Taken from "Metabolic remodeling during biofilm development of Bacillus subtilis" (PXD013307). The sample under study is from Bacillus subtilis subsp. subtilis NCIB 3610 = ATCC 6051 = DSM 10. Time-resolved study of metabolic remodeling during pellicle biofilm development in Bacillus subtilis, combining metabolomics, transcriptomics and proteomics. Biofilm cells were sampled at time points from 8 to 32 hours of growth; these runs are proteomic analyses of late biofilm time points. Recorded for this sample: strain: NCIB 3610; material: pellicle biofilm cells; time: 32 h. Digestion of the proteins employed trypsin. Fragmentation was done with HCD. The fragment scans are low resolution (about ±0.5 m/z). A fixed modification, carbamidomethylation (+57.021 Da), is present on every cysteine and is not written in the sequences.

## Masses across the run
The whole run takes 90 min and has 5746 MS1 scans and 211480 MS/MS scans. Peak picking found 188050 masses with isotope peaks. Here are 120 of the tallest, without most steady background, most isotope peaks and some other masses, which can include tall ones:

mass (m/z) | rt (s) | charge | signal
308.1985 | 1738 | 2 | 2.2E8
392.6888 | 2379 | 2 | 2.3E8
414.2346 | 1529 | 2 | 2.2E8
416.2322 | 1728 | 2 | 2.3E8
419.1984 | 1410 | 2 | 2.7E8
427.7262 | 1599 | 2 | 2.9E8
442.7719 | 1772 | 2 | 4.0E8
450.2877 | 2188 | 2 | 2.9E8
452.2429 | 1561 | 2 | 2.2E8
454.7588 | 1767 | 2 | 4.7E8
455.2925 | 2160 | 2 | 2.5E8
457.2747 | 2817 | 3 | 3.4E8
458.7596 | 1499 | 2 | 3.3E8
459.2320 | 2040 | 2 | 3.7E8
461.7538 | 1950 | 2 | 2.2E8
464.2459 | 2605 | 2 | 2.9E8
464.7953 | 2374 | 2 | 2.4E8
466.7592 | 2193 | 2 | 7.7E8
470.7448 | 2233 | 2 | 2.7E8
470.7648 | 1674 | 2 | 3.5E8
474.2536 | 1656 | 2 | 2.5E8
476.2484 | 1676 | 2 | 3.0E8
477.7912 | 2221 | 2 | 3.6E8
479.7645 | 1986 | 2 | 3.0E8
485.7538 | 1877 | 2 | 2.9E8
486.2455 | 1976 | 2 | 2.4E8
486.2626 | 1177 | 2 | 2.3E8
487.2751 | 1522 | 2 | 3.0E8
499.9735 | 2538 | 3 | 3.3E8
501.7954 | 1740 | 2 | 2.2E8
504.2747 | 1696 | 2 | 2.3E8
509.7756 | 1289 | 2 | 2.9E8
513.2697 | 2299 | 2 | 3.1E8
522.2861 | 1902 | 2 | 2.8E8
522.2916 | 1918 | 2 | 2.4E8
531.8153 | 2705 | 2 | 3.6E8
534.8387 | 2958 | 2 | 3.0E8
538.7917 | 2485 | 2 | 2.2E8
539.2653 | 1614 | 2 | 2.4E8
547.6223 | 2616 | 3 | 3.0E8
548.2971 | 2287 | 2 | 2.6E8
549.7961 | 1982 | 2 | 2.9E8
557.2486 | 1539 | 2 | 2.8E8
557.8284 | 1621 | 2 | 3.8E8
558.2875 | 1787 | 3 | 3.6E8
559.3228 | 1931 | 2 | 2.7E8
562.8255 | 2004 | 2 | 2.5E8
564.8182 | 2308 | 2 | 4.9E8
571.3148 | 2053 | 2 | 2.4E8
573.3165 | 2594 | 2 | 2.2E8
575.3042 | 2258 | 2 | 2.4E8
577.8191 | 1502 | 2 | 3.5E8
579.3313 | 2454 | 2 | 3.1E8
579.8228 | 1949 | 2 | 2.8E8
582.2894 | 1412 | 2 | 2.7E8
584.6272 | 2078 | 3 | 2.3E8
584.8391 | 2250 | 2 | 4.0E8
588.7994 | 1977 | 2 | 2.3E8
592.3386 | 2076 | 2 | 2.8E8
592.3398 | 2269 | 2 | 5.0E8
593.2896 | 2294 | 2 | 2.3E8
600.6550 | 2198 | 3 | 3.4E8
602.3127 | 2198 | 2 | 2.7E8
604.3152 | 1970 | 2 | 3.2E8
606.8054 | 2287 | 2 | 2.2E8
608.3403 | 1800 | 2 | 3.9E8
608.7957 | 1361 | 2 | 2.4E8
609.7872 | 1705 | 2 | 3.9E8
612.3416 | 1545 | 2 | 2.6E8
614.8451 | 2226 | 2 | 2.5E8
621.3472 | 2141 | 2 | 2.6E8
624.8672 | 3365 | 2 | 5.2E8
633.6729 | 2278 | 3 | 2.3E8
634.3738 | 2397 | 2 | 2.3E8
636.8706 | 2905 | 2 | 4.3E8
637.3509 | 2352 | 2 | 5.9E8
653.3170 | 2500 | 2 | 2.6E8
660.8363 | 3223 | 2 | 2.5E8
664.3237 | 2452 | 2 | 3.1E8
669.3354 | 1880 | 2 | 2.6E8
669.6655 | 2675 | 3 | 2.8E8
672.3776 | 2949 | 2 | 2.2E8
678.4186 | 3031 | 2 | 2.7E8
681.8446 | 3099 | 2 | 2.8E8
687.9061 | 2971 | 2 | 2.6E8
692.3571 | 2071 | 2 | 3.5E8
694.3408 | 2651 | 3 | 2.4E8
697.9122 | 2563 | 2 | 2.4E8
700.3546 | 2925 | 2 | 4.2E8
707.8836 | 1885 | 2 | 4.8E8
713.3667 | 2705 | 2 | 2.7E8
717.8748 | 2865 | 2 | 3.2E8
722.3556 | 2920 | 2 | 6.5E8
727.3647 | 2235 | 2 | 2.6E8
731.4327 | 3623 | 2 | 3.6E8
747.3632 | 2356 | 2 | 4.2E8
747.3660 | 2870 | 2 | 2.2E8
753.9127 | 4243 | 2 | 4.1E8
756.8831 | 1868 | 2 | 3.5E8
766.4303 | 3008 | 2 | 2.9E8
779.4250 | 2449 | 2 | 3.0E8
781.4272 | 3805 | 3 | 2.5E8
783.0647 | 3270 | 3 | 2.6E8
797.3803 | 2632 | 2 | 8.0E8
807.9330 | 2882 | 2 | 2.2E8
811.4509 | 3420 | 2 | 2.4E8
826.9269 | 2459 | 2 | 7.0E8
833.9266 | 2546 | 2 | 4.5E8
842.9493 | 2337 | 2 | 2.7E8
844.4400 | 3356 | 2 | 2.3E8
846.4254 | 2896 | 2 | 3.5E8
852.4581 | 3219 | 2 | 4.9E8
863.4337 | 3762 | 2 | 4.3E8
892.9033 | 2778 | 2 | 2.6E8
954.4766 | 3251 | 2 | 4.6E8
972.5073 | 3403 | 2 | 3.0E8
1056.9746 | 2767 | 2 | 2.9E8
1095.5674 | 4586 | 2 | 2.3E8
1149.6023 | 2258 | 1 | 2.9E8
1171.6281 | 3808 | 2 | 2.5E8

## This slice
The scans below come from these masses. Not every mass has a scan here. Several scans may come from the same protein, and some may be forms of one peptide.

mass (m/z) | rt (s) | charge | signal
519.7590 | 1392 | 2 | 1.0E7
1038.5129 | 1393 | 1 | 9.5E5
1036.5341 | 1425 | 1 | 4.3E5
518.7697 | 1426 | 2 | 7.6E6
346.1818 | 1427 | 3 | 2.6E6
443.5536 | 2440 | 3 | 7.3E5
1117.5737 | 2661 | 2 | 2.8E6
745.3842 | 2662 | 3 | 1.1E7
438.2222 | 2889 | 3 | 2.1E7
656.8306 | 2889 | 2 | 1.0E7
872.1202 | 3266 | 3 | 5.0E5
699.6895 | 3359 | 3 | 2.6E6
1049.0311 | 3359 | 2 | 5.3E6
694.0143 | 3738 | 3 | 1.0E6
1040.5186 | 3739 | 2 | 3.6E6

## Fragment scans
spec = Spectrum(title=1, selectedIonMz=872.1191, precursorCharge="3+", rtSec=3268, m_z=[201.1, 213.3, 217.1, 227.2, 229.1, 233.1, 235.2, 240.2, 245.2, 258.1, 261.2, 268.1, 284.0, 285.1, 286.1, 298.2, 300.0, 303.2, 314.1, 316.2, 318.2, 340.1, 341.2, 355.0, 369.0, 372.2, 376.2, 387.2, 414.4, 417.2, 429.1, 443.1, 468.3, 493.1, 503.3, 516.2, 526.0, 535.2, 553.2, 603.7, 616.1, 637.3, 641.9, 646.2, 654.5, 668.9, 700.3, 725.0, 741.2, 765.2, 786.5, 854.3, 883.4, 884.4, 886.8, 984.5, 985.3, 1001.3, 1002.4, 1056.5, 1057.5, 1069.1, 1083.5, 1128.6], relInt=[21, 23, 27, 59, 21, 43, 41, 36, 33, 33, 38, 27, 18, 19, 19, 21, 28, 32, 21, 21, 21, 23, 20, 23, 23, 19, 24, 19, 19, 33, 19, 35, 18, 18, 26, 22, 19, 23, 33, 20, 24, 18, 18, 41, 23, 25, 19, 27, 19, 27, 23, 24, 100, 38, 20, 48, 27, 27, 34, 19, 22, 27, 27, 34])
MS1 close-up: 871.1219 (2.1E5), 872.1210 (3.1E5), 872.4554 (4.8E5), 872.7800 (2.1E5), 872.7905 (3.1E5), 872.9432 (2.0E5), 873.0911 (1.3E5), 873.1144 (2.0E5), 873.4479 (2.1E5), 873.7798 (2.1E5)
Interpretation: LFEKQPDTEQEWVTPGLLGDLAK (highly likely, 90%)
Source protein: Disulfide bond formation protein D (bdbD, O32218)
Peak annotations: 503.3: y5; 786.5: y8; 883.4: y9; 984.5: y10; 1083.5: y11; 700.3: y13++; 261.2: b2; 646.2: b5; 1056.5: b18++; 314.1: y3-NH3; 429.1: y4-NH3; 233.1: a2; 884.4: y9 iso1; 985.3: y10 iso1

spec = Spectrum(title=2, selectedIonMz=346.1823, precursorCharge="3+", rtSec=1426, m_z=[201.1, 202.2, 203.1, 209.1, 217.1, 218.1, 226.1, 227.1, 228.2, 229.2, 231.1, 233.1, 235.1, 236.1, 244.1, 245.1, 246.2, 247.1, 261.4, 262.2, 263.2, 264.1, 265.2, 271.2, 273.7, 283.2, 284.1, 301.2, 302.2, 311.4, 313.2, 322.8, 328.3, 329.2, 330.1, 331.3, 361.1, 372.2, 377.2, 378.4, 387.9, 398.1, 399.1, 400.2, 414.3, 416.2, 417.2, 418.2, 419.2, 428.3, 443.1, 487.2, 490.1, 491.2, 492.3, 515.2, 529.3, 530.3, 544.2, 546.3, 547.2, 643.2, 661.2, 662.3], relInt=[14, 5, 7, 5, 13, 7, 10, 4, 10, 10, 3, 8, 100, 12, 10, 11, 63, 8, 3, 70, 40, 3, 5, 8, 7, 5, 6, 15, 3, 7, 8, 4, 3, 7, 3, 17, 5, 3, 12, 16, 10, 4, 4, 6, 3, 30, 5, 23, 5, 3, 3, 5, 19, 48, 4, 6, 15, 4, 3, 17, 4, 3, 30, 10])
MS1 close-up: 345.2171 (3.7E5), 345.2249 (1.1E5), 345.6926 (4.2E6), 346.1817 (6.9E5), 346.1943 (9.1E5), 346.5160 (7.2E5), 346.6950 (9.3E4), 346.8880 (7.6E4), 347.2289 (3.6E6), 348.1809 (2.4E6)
Interpretation: DFIDKGDVK (almost certain, 99%)
Source protein: Disulfide bond formation protein D (bdbD, O32218)
Peak annotations: 246.2: y2; 361.1: y3; 418.2: y4; 546.3: y5; 273.7: y5++; 661.2: y6; 331.3: y6++; 387.9: y7++; 491.2: b4; 228.2: y2-H2O; 229.2: y2-NH3; 529.3: y5-NH3; 245.1: b2-H2O; 301.2: b5-H2O++; 235.1: a2; 419.2: y4 iso1; 492.3: b4 iso1; 530.3: y5-NH3 iso1; 547.2: y5 iso1; 662.3: y6 iso1

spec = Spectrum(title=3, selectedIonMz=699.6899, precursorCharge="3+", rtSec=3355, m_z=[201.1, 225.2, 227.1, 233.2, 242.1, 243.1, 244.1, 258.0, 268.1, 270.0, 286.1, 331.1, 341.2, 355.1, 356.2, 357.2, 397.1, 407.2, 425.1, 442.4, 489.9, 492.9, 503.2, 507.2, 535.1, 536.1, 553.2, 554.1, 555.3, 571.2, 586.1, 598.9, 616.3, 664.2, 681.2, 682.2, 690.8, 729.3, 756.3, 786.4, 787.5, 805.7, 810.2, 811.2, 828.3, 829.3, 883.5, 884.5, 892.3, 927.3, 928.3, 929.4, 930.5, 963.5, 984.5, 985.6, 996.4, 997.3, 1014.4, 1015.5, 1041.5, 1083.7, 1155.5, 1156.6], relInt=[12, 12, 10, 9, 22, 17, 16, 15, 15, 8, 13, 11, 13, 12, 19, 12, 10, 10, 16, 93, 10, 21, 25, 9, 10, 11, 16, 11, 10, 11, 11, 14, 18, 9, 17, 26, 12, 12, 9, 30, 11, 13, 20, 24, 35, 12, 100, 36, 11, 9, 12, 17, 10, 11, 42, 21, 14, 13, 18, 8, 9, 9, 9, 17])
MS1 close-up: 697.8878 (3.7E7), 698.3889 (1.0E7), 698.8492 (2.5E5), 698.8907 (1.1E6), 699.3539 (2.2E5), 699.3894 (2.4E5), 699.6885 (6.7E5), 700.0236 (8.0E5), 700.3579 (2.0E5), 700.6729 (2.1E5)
Against scan 1, the neutral mass is about 517.29 Da lighter. Recurring here: that scan's y5, y8, y9, y10 and y11.
Interpretation: QPDTEQEWVTPGLLGDLAK (almost certain, 99%)
Source protein: Disulfide bond formation protein D (bdbD, O32218)
Peak annotations: 331.1: y3; 503.2: y5; 616.3: y6; 729.3: y7; 786.4: y8; 883.5: y9; 442.4: y9++; 984.5: y10; 492.9: y10++; 1083.7: y11; 341.2: b3; 571.2: b5; 828.3: b7; 1014.4: b8; 201.1: y2-NH3; 425.1: b4-NH3; 681.2: b6-H2O; 682.2: b6-NH3; 810.2: b7-H2O; 996.4: b8-H2O; 787.5: y8 iso1; 829.3: b7 iso1; 884.5: y9 iso1; 985.6: y10 iso1; 1015.5: b8 iso1

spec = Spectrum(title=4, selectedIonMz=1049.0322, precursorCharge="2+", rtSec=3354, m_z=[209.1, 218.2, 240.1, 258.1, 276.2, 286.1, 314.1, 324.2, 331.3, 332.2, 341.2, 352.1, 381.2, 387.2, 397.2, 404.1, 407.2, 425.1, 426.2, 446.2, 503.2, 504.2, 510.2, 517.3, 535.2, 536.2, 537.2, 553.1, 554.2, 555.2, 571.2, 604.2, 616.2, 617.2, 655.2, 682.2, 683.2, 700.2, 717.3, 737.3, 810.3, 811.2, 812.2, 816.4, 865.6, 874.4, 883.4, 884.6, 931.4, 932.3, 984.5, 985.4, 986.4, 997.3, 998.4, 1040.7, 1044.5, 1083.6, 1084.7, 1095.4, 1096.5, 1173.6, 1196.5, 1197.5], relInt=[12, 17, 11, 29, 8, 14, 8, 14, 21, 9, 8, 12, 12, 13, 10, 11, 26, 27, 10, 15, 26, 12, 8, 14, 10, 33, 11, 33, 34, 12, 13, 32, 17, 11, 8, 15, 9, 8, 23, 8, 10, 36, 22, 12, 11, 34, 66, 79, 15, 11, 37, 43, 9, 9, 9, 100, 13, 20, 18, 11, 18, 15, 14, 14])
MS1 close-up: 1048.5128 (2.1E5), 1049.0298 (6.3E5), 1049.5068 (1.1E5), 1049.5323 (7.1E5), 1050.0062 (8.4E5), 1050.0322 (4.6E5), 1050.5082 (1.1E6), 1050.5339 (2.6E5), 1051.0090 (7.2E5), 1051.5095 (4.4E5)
Same neutral mass as scan 3, at another charge and at about the same time. The peaks in common include that scan's b3, b5, y3, y5, y6, y9, y10 and y11.
Interpretation: QPDTEQEWVTPGLLGDLAK (almost certain, 99%)
Source protein: Disulfide bond formation protein D (bdbD, O32218)
Peak annotations: 218.2: y2; 331.3: y3; 446.2: y4; 503.2: y5; 616.2: y6; 883.4: y9; 984.5: y10; 1083.6: y11; 985.4: y18++; 341.2: b3; 571.2: b5; 314.1: y3-NH3; 209.1: b2-NH3; 425.1: b4-NH3; 553.1: b5-H2O; 554.2: b5-NH3; 682.2: b6-NH3; 810.3: b7-H2O; 811.2: b7-NH3; 997.3: b8-NH3; 1095.4: b9-H2O; 1096.5: b9-NH3; 1196.5: b10-H2O; 1197.5: b10-NH3; 426.2: b4-NH3 iso1; 504.2: y5 iso1; 555.2: b5-NH3 iso1; 683.2: b6-NH3 iso1; 812.2: b7-NH3 iso1; 1084.7: y11 iso1

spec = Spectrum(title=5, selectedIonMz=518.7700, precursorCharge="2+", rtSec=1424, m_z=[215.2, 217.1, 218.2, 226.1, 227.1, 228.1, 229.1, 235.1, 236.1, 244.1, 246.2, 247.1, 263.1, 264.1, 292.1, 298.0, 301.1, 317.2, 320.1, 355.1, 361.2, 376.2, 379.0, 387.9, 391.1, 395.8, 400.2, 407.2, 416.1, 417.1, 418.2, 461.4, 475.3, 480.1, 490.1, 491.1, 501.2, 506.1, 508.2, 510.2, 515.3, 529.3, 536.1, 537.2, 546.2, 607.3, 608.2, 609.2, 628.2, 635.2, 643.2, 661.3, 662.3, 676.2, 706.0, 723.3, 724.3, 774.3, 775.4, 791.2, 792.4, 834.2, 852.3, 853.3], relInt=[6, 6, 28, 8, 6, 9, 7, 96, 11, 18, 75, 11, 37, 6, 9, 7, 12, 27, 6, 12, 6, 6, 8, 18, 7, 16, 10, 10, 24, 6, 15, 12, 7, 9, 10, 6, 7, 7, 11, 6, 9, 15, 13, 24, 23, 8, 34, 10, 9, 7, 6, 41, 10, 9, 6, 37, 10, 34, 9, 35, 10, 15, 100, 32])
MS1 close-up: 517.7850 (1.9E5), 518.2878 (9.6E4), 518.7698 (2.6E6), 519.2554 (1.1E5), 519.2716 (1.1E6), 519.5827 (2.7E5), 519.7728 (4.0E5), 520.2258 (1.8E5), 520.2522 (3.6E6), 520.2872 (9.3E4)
Same neutral mass as scan 2, in a different charge state and at about the same time. Recurring here: that scan's b4, y2, y3, y4, y5 and y6.
Interpretation: DFIDKGDVK (almost certain, 99%)
Source protein: Disulfide bond formation protein D (bdbD, O32218)
Peak annotations: 246.2: y2; 361.2: y3; 418.2: y4; 546.2: y5; 661.3: y6; 774.3: y7; 461.4: y8++; 263.1: b2; 376.2: b3; 491.1: b4; 676.2: b6; 791.2: b7; 228.1: y2-H2O; 400.2: y4-H2O; 529.3: y5-NH3; 643.2: y6-H2O; 235.1: a2; 662.3: y6 iso1; 775.4: y7 iso1; 792.4: b7 iso1

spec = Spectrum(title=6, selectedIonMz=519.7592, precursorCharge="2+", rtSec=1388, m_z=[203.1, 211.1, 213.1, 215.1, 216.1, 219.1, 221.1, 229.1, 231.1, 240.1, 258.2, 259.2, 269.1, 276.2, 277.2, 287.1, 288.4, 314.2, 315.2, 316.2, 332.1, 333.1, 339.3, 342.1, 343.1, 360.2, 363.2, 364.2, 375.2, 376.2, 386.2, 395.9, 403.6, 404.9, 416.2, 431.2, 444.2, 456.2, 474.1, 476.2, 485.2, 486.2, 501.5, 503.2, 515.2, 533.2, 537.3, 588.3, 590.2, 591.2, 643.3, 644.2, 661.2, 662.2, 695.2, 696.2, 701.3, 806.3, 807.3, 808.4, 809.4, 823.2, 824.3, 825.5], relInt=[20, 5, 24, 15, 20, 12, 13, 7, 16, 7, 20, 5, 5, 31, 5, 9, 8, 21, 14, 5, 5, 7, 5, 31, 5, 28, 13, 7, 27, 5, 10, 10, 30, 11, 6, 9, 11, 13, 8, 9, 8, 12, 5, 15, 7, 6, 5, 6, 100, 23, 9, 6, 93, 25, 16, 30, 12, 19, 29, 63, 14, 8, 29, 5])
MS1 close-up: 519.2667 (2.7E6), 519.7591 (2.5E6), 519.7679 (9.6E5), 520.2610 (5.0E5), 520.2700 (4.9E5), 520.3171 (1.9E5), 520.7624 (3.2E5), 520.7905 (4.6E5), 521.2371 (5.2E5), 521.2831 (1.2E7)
Interpretation: ETFASQVEK (almost certain, 99%)
Source protein: Disulfide bond formation protein D (bdbD, O32218)
Peak annotations: 276.2: y2; 375.2: y3; 503.2: y4; 590.2: y5; 661.2: y6; 808.4: y7; 404.9: y7++; 231.1: b2; 485.2: y4-H2O; 486.2: y4-NH3; 643.3: y6-H2O; 213.1: b2-H2O; 360.2: b3-H2O; 431.2: b4-H2O; 203.1: a2; 376.2: y3 iso1; 591.2: y5 iso1; 662.2: y6 iso1; 809.4: y7 iso1

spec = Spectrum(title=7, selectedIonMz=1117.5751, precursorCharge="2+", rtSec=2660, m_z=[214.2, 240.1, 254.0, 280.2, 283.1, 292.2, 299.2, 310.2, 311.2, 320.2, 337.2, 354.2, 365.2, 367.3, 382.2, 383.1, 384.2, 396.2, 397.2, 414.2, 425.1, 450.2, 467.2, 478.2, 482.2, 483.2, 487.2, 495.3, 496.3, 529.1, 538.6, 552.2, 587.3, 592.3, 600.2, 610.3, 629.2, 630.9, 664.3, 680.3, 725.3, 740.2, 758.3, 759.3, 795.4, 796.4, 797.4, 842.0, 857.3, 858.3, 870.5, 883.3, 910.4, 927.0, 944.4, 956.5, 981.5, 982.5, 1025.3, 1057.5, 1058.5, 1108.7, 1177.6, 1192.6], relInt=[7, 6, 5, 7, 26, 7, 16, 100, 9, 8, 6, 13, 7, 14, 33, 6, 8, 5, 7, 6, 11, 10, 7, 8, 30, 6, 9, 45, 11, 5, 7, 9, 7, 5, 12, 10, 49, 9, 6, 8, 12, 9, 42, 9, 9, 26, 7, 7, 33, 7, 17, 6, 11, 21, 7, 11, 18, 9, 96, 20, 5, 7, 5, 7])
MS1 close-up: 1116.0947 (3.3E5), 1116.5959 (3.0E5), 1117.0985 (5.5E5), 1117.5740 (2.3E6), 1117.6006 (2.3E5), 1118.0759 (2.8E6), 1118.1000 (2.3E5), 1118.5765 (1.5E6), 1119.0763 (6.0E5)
Interpretation: GQPVLGKDDAPVTVVEFGDYK (almost certain, 99%)
Source protein: Disulfide bond formation protein D (bdbD, O32218)
Peak annotations: 310.2: y2; 425.1: y3; 482.2: y4; 629.2: y5; 758.3: y6; 857.3: y7; 956.5: y8; 1057.5: y9; 842.0: y15++; 870.5: y16++; 927.0: y17++; 1025.3: y19++; 283.1: b3; 382.2: b4; 495.3: b5; 552.2: b6; 680.3: b7; 795.4: b8; 910.4: b9; 981.5: b10; 1177.6: b12; 292.2: y2-H2O; 365.2: b4-NH3; 478.2: b5-NH3; 354.2: a4; 467.2: a5; 1108.7: precursor-H2O++; 383.1: b4 iso1; 483.2: y4 iso1; 496.3: b5 iso1; 759.3: y6 iso1; 858.3: y7 iso1; 982.5: b10 iso1; 1058.5: y9 iso1

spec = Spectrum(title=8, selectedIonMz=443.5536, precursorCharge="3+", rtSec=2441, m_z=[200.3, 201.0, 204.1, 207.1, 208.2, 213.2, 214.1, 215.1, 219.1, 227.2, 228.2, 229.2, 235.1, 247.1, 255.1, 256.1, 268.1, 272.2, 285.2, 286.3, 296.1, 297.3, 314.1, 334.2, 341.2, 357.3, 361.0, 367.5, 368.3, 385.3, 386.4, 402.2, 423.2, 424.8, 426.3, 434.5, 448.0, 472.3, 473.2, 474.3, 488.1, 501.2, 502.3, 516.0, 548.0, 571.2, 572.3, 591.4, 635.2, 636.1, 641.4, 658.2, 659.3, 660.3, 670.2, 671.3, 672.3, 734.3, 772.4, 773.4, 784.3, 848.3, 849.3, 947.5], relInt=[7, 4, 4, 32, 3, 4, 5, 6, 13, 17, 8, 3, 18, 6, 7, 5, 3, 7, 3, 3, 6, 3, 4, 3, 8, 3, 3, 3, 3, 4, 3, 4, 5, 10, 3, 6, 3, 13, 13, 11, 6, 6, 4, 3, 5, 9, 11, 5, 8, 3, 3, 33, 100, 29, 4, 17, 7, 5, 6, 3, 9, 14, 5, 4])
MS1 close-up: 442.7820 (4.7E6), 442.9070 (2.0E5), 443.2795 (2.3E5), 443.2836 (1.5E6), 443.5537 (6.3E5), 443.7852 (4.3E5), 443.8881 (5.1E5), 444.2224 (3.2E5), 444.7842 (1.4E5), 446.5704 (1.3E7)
Interpretation: FSFVNVM[Oxidation]FHGK (almost certain, 99%)
Source protein: Disulfide bond formation protein D (bdbD, O32218)
Peak annotations: 204.1: y2; 341.2: y3; 488.1: y4; 635.2: y5; 734.3: y6; 848.3: y7; 424.8: y7++; 947.5: y8; 548.0: y9++; 235.1: b2; 207.1: a2; 636.1: y5 iso1; 849.3: y7 iso1

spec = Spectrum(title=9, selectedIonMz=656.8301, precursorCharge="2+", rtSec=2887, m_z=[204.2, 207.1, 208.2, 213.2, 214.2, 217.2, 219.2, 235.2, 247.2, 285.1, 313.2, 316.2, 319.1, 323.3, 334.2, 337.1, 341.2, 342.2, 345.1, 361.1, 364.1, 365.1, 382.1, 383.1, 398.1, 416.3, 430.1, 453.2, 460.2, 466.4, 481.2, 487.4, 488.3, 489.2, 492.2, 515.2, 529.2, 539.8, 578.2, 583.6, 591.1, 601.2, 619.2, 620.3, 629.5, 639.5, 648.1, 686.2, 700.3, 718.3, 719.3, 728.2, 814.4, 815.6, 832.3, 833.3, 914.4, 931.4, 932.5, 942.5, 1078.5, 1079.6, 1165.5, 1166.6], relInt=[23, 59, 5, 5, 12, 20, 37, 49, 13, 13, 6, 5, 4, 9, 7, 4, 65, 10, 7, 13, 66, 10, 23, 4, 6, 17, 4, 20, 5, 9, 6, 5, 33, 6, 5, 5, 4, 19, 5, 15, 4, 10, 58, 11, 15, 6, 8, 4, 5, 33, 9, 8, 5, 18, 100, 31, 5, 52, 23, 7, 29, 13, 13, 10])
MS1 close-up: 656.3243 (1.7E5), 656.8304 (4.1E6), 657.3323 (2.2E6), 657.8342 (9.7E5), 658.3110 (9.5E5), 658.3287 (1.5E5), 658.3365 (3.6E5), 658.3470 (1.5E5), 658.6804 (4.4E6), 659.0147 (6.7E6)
Relative to scan 8, the neutral mass is about 15.99 Da lighter. Recurring here: that scan's b2, y2, y3 and y4. Moved by the same mass, divided by the ion's charge: scan 8's y5 to 619.2, y6 to 718.3, y7 to 832.3, y8 to 931.4, y9++ to 539.8.
Interpretation: FSFVNVMFHGK (almost certain, 99%)
Source protein: Disulfide bond formation protein D (bdbD, O32218)
Peak annotations: 204.2: y2; 341.2: y3; 488.3: y4; 619.2: y5; 718.3: y6; 832.3: y7; 931.4: y8; 466.4: y8++; 1078.5: y9; 539.8: y9++; 1165.5: y10; 235.2: b2; 382.1: b3; 481.2: b4; 700.3: y6-H2O; 814.4: y7-H2O; 914.4: y8-NH3; 217.2: b2-H2O; 364.1: b3-H2O; 578.2: b5-NH3; 207.1: a2; 453.2: a4; 583.6: y10++ or b10++; 365.1: b3-H2O iso1; 383.1: b3 iso1; 489.2: y4 iso1; 620.3: y5 iso1; 719.3: y6 iso1; 833.3: y7 iso1; 932.5: y8 iso1; 1079.6: y9 iso1

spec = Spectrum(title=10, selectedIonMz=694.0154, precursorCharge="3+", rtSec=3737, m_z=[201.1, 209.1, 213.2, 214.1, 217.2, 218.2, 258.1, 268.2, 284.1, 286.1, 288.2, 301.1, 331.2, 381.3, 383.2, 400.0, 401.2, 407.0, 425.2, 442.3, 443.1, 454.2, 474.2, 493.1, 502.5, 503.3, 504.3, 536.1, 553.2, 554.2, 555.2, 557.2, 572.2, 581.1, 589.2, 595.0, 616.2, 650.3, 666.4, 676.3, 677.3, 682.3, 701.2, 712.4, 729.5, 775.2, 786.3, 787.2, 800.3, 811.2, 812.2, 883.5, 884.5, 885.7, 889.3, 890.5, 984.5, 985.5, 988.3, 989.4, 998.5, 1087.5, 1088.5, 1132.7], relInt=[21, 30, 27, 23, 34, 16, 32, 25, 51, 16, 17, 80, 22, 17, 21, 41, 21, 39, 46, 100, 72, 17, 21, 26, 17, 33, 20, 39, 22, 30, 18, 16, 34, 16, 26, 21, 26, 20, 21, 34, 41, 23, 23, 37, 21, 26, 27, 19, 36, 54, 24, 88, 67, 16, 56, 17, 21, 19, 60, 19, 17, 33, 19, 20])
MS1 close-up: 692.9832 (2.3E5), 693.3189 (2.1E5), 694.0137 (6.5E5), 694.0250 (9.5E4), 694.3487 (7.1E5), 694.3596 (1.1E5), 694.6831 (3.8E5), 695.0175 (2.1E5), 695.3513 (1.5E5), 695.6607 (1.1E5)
Compared with scan 3, the neutral mass is about 17.02 Da lighter. Recurring here: that scan's y3, y5, y6, y7, y9, y9++, y10 and y10++. Shifted by that mass: that scan's b5 to 554.2, b7 to 811.2.
Interpretation: [Gln->pyro-Glu]-QPDTEQEWVTPGLLGDLAK (almost certain, 99%)
Source protein: Disulfide bond formation protein D (bdbD, O32218)
Peak annotations: 218.2: y2; 331.2: y3; 503.3: y5; 616.2: y6; 729.5: y7; 883.5: y9; 442.3: y9++; 984.5: y10; 493.1: y10++; 209.1: b2; 425.2: b4; 554.2: b5; 682.3: b6; 811.2: b7; 676.3: b12++; 712.4: y7-NH3; 812.2: b7 iso1

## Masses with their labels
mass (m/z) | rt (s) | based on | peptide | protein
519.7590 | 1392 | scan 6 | ETFASQVEK | bdbD
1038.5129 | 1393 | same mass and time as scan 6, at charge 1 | ETFASQVEK | bdbD
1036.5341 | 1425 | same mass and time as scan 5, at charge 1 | DFIDKGDVK | bdbD
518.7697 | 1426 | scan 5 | DFIDKGDVK | bdbD
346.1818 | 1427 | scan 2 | DFIDKGDVK | bdbD
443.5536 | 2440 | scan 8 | FSFVNVM[Oxidation]FHGK | bdbD
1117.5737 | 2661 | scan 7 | GQPVLGKDDAPVTVVEFGDYK | bdbD
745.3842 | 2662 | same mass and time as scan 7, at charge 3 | GQPVLGKDDAPVTVVEFGDYK | bdbD
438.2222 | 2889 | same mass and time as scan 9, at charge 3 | FSFVNVMFHGK | bdbD
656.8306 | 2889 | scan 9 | FSFVNVMFHGK | bdbD
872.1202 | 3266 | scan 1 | LFEKQPDTEQEWVTPGLLGDLAK | bdbD
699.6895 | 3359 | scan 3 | QPDTEQEWVTPGLLGDLAK | bdbD
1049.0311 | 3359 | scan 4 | QPDTEQEWVTPGLLGDLAK | bdbD
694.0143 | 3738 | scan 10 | [Gln->pyro-Glu]-QPDTEQEWVTPGLLGDLAK | bdbD
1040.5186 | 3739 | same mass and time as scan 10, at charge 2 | [Gln->pyro-Glu]-QPDTEQEWVTPGLLGDLAK | bdbD

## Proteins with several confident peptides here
- Scans 1, 2, 3, 4, 5, 6, 7, 8, 9 and 10: 6 peptides of Disulfide bond formation protein D (bdbD, O32218). These scans cover residues 48-68, 86-105, 132-154 and 171-179 of its 222 residues.